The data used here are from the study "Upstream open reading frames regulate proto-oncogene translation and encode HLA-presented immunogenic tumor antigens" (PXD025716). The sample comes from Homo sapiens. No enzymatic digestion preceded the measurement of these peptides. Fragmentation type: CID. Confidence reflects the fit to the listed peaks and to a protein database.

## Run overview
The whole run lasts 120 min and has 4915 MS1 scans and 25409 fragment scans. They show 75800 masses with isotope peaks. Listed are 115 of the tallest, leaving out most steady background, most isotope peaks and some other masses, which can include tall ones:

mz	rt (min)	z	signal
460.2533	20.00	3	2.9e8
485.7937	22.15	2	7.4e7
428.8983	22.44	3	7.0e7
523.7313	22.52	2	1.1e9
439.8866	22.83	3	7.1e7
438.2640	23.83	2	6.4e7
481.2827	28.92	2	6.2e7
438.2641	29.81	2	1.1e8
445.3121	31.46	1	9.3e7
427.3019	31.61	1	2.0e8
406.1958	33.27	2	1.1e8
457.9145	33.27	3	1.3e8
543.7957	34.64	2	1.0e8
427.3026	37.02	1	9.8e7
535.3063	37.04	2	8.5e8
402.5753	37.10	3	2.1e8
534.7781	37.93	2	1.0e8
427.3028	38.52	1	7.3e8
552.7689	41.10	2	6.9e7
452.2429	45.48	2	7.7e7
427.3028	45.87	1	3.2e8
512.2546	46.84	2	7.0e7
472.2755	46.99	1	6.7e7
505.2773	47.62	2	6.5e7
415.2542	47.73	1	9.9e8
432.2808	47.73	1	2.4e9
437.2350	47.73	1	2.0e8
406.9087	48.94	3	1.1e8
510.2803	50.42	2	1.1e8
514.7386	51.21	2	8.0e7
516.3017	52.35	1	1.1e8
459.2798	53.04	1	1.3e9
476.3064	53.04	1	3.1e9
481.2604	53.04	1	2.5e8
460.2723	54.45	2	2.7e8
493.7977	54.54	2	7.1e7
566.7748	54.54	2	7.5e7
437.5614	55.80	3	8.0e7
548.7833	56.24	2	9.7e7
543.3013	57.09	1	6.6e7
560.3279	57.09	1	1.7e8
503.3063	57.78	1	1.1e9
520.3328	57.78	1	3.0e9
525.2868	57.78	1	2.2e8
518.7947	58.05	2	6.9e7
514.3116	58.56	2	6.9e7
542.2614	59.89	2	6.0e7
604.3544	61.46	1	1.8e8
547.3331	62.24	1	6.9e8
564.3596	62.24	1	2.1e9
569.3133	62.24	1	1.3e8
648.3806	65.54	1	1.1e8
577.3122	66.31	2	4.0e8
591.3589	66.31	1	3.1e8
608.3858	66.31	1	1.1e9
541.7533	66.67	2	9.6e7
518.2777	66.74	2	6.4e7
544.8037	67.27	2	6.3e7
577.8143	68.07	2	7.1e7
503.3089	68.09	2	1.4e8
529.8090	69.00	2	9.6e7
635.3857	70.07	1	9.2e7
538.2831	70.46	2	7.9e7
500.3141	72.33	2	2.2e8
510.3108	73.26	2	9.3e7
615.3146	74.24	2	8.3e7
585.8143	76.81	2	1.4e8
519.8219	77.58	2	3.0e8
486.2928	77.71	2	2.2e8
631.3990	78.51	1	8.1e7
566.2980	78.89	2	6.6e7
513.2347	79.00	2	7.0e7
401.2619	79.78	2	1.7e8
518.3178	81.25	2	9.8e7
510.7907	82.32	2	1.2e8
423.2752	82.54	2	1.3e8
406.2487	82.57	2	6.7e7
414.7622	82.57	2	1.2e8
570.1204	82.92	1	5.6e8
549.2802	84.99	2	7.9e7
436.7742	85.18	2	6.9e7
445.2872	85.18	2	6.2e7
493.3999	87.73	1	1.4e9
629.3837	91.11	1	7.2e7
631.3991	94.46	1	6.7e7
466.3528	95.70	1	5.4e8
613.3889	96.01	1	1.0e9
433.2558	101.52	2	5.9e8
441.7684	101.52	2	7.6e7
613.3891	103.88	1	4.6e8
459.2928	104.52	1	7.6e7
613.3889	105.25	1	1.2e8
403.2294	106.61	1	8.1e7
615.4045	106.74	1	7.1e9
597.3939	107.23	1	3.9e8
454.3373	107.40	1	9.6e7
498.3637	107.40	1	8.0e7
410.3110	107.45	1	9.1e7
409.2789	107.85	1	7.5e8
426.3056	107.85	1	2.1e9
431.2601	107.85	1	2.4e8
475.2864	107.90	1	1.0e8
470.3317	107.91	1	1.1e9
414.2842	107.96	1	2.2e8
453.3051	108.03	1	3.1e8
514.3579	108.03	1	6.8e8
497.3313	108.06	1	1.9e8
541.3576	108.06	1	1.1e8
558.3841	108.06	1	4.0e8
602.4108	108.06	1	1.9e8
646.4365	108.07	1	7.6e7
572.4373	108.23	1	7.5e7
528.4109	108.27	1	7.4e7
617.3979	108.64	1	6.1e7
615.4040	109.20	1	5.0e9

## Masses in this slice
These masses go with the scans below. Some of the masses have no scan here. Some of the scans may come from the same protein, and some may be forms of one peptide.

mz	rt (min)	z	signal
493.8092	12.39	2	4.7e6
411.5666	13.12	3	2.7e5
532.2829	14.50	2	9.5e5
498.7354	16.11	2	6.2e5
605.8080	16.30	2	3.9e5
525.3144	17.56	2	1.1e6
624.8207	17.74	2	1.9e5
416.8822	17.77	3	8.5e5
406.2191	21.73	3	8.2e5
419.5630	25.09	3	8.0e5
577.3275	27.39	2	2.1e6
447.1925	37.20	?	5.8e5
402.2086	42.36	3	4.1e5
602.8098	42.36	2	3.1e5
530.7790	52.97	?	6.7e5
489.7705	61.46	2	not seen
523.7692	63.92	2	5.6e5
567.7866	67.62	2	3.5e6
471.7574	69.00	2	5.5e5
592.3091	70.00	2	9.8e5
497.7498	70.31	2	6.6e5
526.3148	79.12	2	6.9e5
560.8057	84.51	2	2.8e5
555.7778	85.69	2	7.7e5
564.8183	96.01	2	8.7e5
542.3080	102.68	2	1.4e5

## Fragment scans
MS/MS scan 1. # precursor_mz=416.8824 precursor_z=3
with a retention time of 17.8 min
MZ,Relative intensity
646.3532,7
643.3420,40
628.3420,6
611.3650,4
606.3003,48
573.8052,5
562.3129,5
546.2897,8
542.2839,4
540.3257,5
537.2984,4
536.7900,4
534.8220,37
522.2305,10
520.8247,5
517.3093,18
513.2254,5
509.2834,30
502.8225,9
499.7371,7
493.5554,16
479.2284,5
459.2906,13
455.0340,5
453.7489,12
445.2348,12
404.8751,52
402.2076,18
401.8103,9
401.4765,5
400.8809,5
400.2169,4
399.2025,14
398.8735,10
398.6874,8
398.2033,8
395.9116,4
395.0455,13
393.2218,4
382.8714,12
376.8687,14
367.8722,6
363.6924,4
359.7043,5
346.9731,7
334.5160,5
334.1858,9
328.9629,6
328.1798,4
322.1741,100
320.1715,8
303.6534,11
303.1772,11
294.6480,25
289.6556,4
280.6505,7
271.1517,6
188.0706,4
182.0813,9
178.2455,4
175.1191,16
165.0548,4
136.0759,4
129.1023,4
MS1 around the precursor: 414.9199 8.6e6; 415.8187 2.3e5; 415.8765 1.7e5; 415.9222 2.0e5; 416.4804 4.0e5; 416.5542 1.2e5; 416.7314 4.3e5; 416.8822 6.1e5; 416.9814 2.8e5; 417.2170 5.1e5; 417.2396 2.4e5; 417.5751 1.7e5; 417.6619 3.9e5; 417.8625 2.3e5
Proposed peptides:
  NRFSTPEQAAK (90%)
Labelled peaks:
y5: 546.29
y6: 643.34
y6 2+: 322.17
b2: 271.15
b5: 606.30
b5 2+: 303.65
y1-H2O: 129.10
y7-H2O 2+: 363.69
b5-H2O 2+: 294.65

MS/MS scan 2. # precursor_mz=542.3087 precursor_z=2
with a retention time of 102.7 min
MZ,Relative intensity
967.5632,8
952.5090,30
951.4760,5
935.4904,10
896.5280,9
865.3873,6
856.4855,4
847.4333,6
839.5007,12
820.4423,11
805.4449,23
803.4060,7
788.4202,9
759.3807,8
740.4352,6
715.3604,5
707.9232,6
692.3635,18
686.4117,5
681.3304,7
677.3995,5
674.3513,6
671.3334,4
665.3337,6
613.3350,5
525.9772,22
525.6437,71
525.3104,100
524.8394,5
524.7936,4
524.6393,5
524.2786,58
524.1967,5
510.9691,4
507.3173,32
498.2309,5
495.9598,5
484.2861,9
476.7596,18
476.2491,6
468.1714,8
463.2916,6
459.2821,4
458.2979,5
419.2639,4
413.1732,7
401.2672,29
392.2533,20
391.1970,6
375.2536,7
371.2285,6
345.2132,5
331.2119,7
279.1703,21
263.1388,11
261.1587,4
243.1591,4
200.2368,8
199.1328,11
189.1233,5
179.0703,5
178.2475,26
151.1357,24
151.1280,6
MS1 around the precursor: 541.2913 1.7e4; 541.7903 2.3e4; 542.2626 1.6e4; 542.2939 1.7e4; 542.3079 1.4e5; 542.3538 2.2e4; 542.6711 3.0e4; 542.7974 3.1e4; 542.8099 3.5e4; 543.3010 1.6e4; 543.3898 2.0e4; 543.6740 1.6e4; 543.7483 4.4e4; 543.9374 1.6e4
Proposed peptides:
  NLYTSILFL (99%)
Labelled peaks:
y2: 279.17
y3: 392.25
y7: 856.49
b3: 391.20
b6: 692.36
b7: 805.44
b8: 952.51
y2-H2O: 261.16
b6-H2O: 674.35
b7-NH3: 788.42
b8-NH3: 935.49

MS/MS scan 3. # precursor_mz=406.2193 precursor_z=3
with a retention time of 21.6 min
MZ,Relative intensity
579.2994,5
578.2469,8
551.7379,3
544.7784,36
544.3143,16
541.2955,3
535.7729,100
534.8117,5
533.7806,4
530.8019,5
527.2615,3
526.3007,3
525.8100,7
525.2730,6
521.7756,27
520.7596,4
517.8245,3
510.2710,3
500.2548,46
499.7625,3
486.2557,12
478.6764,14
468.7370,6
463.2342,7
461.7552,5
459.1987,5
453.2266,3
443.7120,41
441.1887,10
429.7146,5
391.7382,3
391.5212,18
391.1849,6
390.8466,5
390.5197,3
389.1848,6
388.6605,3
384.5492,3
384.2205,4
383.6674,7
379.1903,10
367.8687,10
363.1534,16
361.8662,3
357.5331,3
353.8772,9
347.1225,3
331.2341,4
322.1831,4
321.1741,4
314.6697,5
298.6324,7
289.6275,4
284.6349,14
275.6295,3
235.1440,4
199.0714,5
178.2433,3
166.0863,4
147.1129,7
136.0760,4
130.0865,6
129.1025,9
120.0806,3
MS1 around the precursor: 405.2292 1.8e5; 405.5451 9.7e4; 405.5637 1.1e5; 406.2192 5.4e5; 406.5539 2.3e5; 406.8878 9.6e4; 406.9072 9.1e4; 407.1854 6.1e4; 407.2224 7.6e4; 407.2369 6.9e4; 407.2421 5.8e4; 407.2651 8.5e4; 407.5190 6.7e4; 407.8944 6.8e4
Proposed peptides:
  RRWEEELAK (99%)
Labelled peaks:
y1: 147.11
y3: 331.23
b4 2+: 314.67
b5 2+: 379.19
b6 2+: 443.71
b7 2+: 500.25
b8 2+: 535.77
y1-H2O: 129.10
y1-NH3: 130.09
b8-NH3 2+: 527.26

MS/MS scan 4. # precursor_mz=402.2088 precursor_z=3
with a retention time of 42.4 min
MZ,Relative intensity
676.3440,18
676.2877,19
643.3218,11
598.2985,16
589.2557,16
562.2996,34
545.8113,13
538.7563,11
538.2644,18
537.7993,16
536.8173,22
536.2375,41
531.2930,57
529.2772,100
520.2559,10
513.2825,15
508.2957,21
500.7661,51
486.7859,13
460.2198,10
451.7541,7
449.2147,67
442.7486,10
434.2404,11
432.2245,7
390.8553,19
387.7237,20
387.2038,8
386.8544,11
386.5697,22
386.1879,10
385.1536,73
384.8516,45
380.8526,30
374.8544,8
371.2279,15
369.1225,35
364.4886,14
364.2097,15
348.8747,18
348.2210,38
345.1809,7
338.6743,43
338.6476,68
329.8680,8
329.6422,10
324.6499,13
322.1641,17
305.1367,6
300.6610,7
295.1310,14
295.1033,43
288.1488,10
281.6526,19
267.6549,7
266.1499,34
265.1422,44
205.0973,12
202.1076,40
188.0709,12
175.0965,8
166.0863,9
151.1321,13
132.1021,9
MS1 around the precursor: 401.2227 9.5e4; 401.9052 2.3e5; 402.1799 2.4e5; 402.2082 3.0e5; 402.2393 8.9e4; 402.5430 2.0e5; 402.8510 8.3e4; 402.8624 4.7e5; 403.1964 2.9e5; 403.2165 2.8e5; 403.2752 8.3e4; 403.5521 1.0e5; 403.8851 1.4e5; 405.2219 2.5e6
Proposed peptides:
  REYLNPLHY (95%)
Labelled peaks:
y3: 432.22
y4: 529.28
y4 2+: 265.14
y5: 643.32
y5 2+: 322.16
b3: 449.21
b4: 562.30
b4 2+: 281.65
b5: 676.34
b5 2+: 338.67
b6 2+: 387.20

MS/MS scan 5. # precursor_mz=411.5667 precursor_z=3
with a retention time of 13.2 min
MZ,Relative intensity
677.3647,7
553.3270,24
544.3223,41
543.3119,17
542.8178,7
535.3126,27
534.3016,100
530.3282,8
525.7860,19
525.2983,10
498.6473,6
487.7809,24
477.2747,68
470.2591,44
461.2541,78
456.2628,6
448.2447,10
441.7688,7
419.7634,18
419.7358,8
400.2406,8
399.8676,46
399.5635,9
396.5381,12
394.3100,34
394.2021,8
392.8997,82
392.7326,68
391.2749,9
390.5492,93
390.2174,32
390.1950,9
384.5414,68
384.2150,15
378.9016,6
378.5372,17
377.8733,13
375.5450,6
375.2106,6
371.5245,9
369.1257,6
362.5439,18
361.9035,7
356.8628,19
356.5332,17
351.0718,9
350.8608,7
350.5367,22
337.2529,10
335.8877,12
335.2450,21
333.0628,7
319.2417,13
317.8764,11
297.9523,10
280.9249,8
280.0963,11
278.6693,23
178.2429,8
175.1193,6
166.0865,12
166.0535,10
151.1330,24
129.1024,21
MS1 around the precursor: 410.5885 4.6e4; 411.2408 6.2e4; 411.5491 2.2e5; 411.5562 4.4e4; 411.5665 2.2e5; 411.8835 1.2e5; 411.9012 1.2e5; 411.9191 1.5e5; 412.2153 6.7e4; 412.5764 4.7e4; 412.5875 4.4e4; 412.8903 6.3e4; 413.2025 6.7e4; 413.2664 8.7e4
Proposed peptides:
  RRKDGGPATKF (99%)
Labelled peaks:
y1: 166.09
y7: 677.36
b4 2+: 278.67
b7 2+: 384.22
b8 2+: 419.74
b9 2+: 470.26
b10 2+: 534.30
b7-H2O 2+: 375.21
b9-H2O 2+: 461.25
b10-H2O 2+: 525.30

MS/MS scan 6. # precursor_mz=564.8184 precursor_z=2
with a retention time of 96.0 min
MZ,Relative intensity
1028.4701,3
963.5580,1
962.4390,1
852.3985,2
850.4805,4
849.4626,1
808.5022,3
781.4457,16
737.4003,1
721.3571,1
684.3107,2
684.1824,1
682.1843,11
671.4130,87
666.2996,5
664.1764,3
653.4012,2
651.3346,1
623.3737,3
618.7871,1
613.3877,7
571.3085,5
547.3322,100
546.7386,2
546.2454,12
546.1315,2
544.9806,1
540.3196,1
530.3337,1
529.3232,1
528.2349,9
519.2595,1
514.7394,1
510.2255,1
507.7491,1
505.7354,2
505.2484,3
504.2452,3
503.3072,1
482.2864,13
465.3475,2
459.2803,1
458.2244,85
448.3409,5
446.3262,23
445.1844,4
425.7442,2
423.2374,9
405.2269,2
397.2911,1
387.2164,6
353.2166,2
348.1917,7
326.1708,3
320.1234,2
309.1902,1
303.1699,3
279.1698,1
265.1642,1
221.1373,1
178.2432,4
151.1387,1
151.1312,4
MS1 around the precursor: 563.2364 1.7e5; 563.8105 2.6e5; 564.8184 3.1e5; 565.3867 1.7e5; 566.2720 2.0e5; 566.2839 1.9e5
Proposed peptides:
  SLFPLLPQDV (90%)
Labelled peaks:
y4: 458.22
y5: 571.31
y7: 781.45
b3: 348.19
b6: 671.41
b5-H2O: 540.32
b6-H2O: 653.40

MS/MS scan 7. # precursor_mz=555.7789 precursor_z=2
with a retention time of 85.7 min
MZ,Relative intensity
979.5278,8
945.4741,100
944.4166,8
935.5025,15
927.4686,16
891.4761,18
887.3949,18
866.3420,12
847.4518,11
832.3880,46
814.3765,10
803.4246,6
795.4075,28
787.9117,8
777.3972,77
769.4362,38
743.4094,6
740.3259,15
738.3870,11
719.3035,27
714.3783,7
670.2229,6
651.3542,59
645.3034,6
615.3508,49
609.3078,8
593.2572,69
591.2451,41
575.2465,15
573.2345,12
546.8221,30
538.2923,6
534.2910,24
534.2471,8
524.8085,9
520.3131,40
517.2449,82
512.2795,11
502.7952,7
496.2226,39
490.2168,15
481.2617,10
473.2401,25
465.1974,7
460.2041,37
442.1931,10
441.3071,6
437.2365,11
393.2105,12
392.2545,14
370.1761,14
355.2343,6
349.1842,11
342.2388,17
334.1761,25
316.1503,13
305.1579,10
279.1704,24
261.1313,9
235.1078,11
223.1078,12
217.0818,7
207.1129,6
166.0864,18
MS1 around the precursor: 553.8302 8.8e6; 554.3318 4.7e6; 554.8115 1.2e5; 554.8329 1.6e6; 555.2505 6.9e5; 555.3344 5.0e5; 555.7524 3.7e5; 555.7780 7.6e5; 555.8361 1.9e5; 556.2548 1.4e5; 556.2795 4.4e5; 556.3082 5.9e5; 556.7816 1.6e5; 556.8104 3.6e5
Proposed peptides:
  SEVGSMGALLF (99%)
Labelled peaks:
y1: 166.09
y2: 279.17
y3: 392.25
y5: 520.31
y6: 651.35
y7: 738.39
y8: 795.41
b2: 217.08
b3: 316.15
b5: 460.20
b6: 591.25
b8: 719.30
b9: 832.39
b10: 945.47
y8-H2O: 777.40
b5-H2O: 442.19
b6-H2O: 573.23
b9-H2O: 814.38
b10-H2O: 927.47
internal GALL: 355.23
Likely co-fragmented peptide: AYVPALQMAF, charge 2, m/z 555.79; its peaks: b2 235.11, b3 334.18, y4 496.22, y5 609.31, b6 615.35, b7 743.41

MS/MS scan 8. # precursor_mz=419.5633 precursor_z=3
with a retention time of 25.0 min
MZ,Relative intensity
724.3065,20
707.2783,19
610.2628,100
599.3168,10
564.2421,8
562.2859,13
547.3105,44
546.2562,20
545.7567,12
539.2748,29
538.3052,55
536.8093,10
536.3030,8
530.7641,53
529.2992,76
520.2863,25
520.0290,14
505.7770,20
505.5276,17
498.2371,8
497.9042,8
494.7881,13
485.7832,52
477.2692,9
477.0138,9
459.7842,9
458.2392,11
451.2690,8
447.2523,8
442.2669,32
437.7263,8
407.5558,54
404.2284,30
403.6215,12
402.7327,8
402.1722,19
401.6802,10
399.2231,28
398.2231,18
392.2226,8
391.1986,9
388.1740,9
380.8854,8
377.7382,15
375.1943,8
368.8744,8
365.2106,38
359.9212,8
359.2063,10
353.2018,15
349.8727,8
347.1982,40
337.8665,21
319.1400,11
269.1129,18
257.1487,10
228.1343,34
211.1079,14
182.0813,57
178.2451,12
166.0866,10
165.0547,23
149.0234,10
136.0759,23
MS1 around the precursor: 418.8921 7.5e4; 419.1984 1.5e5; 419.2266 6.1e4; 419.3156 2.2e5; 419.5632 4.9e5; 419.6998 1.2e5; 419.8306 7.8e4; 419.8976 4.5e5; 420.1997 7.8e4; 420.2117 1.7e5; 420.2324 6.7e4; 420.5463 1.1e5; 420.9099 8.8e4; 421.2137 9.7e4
Proposed peptides:
  RRAEIKFSSY (99%)
Labelled peaks:
y1: 182.08
y2: 269.11
b4 2+: 257.15
b6 2+: 377.74
b7 2+: 451.27
b8 2+: 494.79
b9 2+: 538.31
b7-H2O 2+: 442.27
b8-H2O 2+: 485.78
b9-H2O 2+: 529.30
Y immonium: 136.08

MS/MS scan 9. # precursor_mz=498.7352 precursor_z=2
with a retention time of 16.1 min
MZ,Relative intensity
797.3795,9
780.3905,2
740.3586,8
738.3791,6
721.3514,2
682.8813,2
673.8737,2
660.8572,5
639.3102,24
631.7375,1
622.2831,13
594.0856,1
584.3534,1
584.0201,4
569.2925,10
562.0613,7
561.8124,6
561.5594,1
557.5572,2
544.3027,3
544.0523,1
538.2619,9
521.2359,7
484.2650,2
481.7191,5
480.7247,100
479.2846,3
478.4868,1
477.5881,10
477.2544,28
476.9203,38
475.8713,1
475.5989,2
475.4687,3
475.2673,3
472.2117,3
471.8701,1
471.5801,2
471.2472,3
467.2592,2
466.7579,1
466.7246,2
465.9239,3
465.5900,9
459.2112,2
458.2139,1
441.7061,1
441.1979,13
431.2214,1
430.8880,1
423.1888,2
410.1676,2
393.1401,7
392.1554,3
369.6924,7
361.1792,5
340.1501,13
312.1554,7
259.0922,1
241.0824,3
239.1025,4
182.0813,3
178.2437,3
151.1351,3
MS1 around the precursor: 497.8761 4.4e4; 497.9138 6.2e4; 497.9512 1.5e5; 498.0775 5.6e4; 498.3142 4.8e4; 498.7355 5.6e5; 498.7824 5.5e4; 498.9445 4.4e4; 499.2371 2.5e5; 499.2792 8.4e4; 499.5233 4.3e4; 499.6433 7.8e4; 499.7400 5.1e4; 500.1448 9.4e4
Proposed peptides:
  EEVTKGNGY (99%)
Labelled peaks:
y1: 182.08
y2: 239.10
y4: 410.17
y5: 538.26
y6: 639.31
y7: 738.38
y7 2+: 369.69
b2: 259.09
b4: 459.21
y4-H2O: 392.16
y4-NH3: 393.14
y5-NH3: 521.24
y6-NH3: 622.28
y7-NH3: 721.35
y7-NH3 2+: 361.18
b2-H2O: 241.08
b3-H2O: 340.15
b4-H2O: 441.20
b5-H2O: 569.29
b7-H2O: 740.36
b8-H2O: 797.38

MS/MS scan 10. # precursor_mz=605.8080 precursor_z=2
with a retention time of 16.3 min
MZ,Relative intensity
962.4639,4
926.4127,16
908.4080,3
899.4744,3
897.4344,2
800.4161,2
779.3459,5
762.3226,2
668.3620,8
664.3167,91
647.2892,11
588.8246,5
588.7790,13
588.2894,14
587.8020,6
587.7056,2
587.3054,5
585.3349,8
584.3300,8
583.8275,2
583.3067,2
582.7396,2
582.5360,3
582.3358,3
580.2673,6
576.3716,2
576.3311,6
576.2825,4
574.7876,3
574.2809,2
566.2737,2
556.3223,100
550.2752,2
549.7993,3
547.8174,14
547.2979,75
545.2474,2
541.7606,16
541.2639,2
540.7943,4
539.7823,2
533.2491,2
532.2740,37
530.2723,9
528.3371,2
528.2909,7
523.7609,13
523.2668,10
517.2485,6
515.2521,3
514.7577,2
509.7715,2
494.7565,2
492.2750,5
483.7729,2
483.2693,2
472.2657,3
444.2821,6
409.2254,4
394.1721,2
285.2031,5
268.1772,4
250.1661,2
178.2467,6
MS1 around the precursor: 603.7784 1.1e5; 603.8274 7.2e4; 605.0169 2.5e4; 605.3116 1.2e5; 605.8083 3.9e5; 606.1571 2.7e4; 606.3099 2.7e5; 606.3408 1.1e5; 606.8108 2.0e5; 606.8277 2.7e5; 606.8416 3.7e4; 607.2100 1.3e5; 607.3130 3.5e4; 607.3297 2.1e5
Proposed peptides:
  KRFDNRGGGGF (99%)
Labelled peaks:
y5: 394.17
y6: 550.28
y7: 664.32
y8: 779.35
y9: 926.41
y10 2+: 541.76
b2: 285.20
b4: 547.30
b6 2+: 409.23
b9 2+: 494.76
b10 2+: 523.27
y6-NH3: 533.25
y7-NH3: 647.29
y8-NH3: 762.32
y9-H2O: 908.41
b2-NH3: 268.18
b4-NH3: 530.27
b6-NH3: 800.42
b10-NH3 2+: 514.76

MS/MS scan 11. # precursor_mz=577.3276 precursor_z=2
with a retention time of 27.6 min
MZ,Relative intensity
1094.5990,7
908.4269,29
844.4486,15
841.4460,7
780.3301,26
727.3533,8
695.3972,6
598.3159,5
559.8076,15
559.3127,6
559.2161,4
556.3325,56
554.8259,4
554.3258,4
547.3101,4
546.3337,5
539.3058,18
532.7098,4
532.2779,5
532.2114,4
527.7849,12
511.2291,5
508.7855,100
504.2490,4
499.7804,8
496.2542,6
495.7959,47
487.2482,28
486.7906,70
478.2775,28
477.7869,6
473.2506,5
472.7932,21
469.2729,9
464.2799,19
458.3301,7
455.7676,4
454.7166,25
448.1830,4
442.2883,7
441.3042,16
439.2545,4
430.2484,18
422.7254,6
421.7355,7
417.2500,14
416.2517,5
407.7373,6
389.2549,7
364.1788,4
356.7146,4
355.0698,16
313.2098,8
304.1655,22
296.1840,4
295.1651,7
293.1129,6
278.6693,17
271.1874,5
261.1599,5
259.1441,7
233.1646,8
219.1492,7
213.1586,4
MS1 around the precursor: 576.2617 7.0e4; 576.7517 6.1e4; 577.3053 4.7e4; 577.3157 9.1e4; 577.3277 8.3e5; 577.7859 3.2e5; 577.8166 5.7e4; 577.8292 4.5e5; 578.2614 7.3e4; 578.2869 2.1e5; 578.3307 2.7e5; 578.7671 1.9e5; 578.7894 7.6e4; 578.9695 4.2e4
Proposed peptides:
  RRKDGVFLY (99%)
Labelled peaks:
y2: 295.17
y7: 841.45
b2: 313.21
b3: 441.30
b4: 556.33
b4 2+: 278.67
b6 2+: 356.71
b7 2+: 430.25
b8 2+: 486.79
b2-NH3: 296.18
b4-NH3: 539.31
b6-NH3: 695.40
b7-NH3 2+: 421.74
b8-H2O 2+: 477.79
b8-NH3 2+: 478.28
internal GVF: 304.17
internal GVFL: 417.25

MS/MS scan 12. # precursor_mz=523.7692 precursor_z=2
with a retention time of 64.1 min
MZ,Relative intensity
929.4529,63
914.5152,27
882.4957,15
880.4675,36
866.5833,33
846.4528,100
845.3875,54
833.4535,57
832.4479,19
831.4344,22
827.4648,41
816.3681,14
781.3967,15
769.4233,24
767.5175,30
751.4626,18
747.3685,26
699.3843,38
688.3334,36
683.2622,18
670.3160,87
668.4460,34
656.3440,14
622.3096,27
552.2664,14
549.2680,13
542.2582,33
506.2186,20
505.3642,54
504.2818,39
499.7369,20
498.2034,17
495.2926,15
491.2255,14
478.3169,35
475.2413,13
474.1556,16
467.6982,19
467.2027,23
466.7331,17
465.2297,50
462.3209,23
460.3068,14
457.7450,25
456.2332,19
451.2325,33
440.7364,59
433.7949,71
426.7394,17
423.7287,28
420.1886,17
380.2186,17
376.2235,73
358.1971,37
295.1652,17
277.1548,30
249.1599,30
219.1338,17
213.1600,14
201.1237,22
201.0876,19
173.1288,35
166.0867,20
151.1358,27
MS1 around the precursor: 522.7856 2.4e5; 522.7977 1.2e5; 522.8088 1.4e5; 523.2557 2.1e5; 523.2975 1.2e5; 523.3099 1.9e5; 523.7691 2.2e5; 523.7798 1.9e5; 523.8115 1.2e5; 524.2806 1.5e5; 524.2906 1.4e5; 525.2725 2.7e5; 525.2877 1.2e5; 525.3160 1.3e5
Proposed peptides:
  AEFPHSFLV (98%)
Labelled peaks:
y6: 699.38
y7: 846.45
y7 2+: 423.73
b2: 201.09
b7: 816.37
b8: 929.45
b8 2+: 465.23
y2-H2O: 213.16

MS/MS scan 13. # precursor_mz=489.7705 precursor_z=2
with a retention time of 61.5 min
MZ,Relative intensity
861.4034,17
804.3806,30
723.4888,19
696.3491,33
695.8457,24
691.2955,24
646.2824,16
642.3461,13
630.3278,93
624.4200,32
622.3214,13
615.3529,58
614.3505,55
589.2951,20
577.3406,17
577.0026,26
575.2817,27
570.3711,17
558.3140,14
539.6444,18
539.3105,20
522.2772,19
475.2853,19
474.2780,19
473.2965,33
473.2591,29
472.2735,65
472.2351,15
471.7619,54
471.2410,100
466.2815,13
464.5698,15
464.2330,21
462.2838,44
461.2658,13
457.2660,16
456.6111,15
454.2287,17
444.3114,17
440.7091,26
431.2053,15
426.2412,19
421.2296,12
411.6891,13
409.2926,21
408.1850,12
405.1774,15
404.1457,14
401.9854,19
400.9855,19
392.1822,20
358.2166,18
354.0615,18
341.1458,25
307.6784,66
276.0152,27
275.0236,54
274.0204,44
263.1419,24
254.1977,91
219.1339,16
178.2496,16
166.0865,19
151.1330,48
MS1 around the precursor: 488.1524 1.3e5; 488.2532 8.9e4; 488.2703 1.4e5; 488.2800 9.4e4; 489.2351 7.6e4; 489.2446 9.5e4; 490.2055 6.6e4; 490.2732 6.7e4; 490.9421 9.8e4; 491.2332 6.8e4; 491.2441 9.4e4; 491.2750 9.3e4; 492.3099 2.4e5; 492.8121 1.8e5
Proposed peptides:
  TLLETTTSL (90%)
Labelled peaks:
y2: 219.13
y4: 421.23
y5: 522.28
b4: 457.27
b5: 558.31

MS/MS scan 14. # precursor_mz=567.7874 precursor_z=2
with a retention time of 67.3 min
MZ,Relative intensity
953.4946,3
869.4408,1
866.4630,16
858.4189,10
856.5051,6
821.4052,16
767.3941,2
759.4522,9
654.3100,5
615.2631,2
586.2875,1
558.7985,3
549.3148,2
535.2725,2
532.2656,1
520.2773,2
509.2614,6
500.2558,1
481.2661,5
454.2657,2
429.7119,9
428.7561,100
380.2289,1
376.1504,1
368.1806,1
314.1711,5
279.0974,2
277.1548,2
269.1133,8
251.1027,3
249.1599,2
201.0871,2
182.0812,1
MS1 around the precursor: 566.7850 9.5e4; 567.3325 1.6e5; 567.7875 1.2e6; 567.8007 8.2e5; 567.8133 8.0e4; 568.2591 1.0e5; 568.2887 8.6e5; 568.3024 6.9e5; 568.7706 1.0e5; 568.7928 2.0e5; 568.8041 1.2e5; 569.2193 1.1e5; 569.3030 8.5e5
Proposed peptides:
  AEIPDQLVSY (99%)
Labelled peaks:
y1: 182.08
y2: 269.11
y3: 368.18
y4: 481.27
y7: 821.41
b2: 201.09
b3: 314.17
b6: 654.31
b7: 767.39
b8: 866.46
b9: 953.49
y2-H2O: 251.10

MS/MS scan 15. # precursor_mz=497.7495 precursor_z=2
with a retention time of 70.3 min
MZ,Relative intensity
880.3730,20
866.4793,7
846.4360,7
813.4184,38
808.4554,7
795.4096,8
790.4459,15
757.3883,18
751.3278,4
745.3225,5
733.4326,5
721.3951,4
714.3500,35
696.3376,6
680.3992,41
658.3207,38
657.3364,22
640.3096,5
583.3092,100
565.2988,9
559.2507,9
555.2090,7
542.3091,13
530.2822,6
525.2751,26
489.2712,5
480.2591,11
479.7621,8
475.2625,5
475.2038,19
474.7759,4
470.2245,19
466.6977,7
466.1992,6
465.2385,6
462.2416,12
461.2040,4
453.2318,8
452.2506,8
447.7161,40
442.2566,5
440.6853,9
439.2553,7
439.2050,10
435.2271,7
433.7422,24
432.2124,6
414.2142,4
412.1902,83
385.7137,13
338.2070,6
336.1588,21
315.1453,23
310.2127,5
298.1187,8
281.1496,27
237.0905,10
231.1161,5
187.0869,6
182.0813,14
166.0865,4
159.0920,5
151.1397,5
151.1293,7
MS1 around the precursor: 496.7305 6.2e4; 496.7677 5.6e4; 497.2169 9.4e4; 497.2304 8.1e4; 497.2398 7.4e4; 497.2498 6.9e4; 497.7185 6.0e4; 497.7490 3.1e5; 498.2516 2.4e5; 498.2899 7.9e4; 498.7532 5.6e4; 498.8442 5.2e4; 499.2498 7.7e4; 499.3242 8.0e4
Proposed peptides:
  ADSPVLMVY (99%)
Labelled peaks:
y1: 182.08
y2: 281.15
y3: 412.19
y4: 525.28
y6: 721.40
b5: 470.22
b6: 583.31
b7: 714.35
b8: 813.42
b6-H2O: 565.30
b7-H2O: 696.34
b8-H2O: 795.41
internal PVL: 310.21

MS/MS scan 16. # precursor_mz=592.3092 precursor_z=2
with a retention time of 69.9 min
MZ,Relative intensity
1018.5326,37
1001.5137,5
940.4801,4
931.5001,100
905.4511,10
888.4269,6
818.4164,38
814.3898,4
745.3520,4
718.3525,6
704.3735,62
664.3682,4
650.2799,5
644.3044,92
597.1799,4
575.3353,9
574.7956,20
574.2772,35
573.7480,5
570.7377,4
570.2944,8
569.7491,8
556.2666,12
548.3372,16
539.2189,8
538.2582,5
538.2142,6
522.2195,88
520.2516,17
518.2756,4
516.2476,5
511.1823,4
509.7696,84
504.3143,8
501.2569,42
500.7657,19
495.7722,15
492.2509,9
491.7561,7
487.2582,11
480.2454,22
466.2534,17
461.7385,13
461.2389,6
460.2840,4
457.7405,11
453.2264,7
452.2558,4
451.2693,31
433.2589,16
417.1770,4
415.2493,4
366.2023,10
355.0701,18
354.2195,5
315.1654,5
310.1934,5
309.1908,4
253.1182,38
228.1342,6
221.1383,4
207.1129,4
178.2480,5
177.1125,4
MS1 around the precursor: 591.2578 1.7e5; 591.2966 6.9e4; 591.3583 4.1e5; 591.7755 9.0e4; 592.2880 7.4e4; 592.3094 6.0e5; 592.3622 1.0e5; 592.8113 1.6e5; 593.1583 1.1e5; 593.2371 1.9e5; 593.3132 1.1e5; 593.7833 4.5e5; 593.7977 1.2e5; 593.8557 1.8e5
Proposed peptides:
  SRFEALNLSF (99%)
Labelled peaks:
y2: 253.12
y3: 366.20
y4: 480.25
y6: 664.37
y8: 940.48
b4: 520.25
b6: 704.37
b7: 818.42
b8: 931.50
b8 2+: 466.25
b9: 1018.53
b9 2+: 509.77
b8-NH3 2+: 457.74
b9-NH3: 1001.51
b9-H2O 2+: 500.77
b9-NH3 2+: 501.26
internal LN: 228.13
internal NLS: 315.17
internal FEAL: 461.24

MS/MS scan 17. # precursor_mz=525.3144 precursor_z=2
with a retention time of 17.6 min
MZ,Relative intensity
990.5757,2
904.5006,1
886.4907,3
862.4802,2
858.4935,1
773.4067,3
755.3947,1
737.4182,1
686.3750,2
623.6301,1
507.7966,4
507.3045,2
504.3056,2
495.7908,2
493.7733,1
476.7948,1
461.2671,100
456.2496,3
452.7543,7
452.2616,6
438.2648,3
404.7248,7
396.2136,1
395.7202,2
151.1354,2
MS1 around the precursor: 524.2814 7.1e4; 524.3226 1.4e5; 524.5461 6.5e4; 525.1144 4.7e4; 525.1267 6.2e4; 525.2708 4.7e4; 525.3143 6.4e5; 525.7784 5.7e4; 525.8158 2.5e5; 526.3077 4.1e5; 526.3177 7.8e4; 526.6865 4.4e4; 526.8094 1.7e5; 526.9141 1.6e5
Proposed peptides:
  RRYLNSLK (99%)
Labelled peaks:
y4: 461.27
y6: 737.42
b6 2+: 395.72
b7 2+: 452.26
y7-H2O 2+: 438.26
b5-NH3: 686.38
b6-NH3: 773.41
b7-NH3: 886.49

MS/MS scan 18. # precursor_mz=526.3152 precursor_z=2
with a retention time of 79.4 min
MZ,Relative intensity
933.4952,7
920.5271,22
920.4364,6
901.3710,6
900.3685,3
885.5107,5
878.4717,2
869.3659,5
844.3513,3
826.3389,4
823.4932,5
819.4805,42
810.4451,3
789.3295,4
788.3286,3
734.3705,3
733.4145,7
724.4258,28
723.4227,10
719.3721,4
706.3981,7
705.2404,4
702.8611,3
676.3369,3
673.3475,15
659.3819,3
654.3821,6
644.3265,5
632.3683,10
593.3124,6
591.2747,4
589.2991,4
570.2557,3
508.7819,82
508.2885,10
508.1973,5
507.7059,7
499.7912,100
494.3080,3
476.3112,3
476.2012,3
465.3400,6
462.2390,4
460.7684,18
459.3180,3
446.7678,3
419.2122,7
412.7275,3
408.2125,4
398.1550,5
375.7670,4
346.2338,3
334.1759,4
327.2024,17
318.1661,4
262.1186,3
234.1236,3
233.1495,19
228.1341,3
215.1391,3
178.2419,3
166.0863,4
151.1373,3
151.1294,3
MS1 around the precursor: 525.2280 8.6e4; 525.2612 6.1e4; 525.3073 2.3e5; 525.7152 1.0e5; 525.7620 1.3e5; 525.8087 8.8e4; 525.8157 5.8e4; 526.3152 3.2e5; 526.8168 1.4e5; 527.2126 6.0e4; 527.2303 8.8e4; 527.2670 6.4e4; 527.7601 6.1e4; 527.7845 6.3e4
Proposed peptides:
  KLFGM(ox)IITI (99%)
Labelled peaks:
y2: 233.15
y3: 346.23
y4: 459.32
y7: 810.45
b5: 593.31
b6: 706.40
b7: 819.48
b8: 920.53
b8 2+: 460.77
y2-H2O: 215.14

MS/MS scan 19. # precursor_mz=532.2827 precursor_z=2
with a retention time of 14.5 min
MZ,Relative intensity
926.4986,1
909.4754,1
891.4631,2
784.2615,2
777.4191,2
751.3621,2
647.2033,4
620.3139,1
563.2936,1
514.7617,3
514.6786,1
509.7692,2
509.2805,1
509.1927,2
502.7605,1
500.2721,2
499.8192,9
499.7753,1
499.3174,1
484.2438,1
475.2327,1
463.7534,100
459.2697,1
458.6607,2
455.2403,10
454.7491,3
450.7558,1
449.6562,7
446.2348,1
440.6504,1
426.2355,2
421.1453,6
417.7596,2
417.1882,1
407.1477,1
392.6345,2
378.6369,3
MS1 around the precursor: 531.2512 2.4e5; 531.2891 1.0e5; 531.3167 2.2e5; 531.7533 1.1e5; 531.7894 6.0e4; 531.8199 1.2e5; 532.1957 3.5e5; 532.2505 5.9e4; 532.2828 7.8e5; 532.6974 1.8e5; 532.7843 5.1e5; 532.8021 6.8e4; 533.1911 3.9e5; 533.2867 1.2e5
Proposed peptides:
  RRMGPPVGGH (90%)
Labelled peaks:
y6: 563.29
y7: 620.31
y8: 751.36
b8 2+: 426.24
b9 2+: 454.75
b4-NH3: 484.24
b7-NH3: 777.42
b9-NH3: 891.46
b9-NH3 2+: 446.23

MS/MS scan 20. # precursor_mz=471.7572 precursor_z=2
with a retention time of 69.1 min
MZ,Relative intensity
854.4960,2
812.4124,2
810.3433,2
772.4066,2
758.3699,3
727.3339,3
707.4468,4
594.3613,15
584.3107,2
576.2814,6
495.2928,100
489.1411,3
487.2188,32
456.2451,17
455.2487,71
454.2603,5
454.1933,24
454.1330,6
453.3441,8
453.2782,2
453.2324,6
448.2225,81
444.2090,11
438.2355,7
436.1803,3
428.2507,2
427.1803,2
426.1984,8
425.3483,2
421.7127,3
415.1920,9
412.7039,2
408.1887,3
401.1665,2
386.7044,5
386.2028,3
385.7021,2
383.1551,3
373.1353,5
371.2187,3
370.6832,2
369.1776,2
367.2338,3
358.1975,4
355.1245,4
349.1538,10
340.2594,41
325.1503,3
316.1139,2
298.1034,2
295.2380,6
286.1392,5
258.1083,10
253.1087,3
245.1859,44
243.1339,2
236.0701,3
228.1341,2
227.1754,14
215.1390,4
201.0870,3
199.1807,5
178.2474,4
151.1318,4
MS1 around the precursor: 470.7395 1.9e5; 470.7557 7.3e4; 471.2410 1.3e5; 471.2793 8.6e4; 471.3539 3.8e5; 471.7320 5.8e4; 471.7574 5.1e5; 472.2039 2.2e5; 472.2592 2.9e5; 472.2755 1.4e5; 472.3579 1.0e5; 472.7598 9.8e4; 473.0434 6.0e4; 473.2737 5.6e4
Proposed peptides:
  GLPVGAVINC (99%)
Labelled peaks:
y2: 236.07
y3: 349.15
y4: 448.22
y6: 576.28
y8: 772.41
b4: 367.23
b6: 495.29
b7: 594.36
b8: 707.45
internal VGA: 228.13

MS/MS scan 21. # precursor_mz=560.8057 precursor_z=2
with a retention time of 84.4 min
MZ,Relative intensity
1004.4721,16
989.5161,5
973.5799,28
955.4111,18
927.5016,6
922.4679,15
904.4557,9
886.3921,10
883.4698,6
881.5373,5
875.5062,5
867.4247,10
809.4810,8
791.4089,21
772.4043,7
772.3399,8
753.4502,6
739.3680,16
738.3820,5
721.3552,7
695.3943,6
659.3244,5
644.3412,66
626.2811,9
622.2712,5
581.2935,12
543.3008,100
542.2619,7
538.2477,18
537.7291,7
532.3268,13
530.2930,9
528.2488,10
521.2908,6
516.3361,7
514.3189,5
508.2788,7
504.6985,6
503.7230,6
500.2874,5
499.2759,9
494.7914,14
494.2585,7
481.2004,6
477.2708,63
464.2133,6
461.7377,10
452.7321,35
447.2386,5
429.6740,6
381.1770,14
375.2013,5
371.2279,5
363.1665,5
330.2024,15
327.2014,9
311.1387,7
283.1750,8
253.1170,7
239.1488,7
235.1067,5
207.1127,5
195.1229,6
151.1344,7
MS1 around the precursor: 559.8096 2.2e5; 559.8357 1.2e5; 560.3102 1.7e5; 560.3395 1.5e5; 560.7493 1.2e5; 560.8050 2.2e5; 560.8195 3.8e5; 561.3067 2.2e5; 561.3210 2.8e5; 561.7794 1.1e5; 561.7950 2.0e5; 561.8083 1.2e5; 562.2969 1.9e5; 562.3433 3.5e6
Proposed peptides:
  VVPSGGFFPTI (99%)
Labelled peaks:
y3: 330.20
y4: 477.27
y7: 738.38
y9: 922.47
b7: 644.34
b8: 791.41
b10: 989.52
y9-H2O: 904.46

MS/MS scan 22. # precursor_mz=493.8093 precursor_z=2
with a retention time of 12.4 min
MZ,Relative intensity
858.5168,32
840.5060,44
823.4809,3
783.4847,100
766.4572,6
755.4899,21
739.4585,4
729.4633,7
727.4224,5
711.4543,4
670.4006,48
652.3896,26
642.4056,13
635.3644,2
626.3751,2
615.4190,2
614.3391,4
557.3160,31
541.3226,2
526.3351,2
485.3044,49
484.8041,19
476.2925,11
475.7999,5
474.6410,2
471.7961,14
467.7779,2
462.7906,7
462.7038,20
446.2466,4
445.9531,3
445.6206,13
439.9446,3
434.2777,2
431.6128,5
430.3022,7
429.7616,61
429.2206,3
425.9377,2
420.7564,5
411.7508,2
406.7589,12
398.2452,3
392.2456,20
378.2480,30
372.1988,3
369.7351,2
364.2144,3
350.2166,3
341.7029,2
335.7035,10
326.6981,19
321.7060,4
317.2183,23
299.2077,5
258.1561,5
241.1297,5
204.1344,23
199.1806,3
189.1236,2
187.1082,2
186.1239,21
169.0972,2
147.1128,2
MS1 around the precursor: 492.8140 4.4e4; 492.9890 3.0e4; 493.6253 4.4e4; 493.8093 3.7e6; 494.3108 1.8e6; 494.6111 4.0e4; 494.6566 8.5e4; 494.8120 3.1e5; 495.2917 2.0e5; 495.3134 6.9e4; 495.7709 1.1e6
Proposed peptides:
  TRNGKIIGK (99%)
Labelled peaks:
y1: 147.11
y2: 204.13
y3: 317.22
y4: 430.30
y6: 615.42
y7: 729.46
b2: 258.16
b3: 372.20
b4: 429.22
b5: 557.32
b6: 670.40
b6 2+: 335.70
b7: 783.48
b7 2+: 392.25
b8: 840.51
b8 2+: 420.76
y2-H2O: 186.12
y2-NH3: 187.11
y3-H2O: 299.21
b2-NH3: 241.13
b6-H2O: 652.39
b6-H2O 2+: 326.70
b7-NH3: 766.46
b8-NH3: 823.48
b8-H2O 2+: 411.75
a6: 642.41
a7: 755.49
precursor-H2O 2+: 484.80

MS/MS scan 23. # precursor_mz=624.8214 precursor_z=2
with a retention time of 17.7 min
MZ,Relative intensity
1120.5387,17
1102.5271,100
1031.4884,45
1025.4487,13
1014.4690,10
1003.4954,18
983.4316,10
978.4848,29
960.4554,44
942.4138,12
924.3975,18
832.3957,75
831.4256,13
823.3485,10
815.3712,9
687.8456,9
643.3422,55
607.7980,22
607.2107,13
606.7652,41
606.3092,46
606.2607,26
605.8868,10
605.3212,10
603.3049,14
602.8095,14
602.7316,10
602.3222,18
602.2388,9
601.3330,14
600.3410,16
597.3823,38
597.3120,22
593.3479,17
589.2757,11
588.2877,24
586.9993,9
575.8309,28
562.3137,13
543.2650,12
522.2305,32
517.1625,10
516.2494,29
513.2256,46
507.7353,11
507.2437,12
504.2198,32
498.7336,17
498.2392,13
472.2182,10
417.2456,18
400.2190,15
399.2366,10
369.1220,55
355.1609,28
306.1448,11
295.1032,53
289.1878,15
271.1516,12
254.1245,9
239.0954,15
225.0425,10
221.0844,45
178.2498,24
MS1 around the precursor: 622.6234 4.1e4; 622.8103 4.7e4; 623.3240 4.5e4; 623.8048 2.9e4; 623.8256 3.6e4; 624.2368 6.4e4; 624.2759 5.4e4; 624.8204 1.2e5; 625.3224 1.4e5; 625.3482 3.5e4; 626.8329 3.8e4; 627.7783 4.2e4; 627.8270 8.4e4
Proposed peptides:
  NRFSTPEQAAK (99%)
Labelled peaks:
y3: 289.19
y4: 417.25
y6: 643.34
y8: 831.43
y9: 978.48
b2: 271.15
b7: 832.40
b8: 960.46
b9: 1031.49
b9 2+: 516.25
b10: 1102.53
y4-H2O: 399.24
y4-NH3: 400.22
b2-NH3: 254.12
b5-H2O: 588.29
b5-NH3: 589.28
b7-NH3: 815.37
b8-NH3 2+: 472.22
b9-NH3: 1014.47
b9-H2O 2+: 507.24
b9-NH3 2+: 507.74
a9: 1003.50
internal PEQ: 355.16

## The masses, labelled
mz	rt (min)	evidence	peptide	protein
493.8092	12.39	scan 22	TRNGKIIGK	SPRYD3
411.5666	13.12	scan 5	RRKDGGPATKF	SMARCC1
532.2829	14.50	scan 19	RRMGPPVGGH	HNRNPL
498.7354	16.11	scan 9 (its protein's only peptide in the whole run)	EEVTKGNGY	NLRC4 (rests on one peptide)
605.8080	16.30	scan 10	KRFDNRGGGGF	HNRNPUL1
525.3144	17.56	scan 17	RRYLNSLK	FGD2
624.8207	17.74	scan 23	NRFSTPEQAAK	HNRNPL
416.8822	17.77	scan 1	NRFSTPEQAAK	HNRNPL
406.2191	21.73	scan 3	RRWEEELAK	IFFO2
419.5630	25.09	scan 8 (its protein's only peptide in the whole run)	RRAEIKFSSY	PTGES2 (rests on one peptide)
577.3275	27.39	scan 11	RRKDGVFLY	RPL23
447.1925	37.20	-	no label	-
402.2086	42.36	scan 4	REYLNPLHY	BTAF1
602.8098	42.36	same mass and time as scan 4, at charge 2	REYLNPLHY	BTAF1
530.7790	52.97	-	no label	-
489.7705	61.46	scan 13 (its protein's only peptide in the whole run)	TLLETTTSL	VPS8 (rests on one peptide)
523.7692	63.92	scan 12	AEFPHSFLV	FGD2
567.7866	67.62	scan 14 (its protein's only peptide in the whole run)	AEIPDQLVSY	CPNE5 (rests on one peptide)
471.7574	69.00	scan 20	GLPVGAVINC	RPL23
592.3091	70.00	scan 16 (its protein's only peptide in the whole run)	SRFEALNLSF	POU2F1 (or a close relative) (rests on one peptide)
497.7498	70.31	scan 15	ADSPVLMVY	HNRNPL
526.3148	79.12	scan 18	KLFGM(ox)IITI	SEC61A1 (or a close relative)
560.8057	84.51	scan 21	VVPSGGFFPTI	SPRYD3
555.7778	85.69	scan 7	SEVGSMGALLF	SEC61A1
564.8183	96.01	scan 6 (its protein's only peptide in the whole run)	SLFPLLPQDV	SCFD2 (rests on one peptide)
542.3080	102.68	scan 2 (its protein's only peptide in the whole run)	NLYTSILFL	SUCNR1 (rests on one peptide)

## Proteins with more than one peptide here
- Scans 1, 15, 19 and 23: 3 peptides of Heterogeneous nuclear ribonucleoprotein L (HNRNPL, P14866). These scans cover residues 343-352, 379-387 and 483-493 of its 589 residues.
- Scans 7 and 18: 2 peptides of Protein transport protein Sec61 subunit alpha isoform 1 (SEC61A1, P61619). These scans cover residues 117-125 and 466-476 of its 476 residues. 1 of the peptides could also come from a close relative.
- Scans 11 and 20: 2 peptides of Large ribosomal subunit protein uL14 (RPL23, P62829). These scans cover residues 19-28 and 89-97 of its 140 residues.
- Scans 12 and 17: 2 peptides of FYVE, RhoGEF and PH domain-containing protein 2 (FGD2, Q7Z6J4). These scans cover residues 70-77 and 381-389 of its 655 residues.
- Scans 21 and 22: 2 peptides of SPRY domain-containing protein 3 (SPRYD3, Q8NCJ5). These scans cover residues 402-410 and 414-424 of its 442 residues.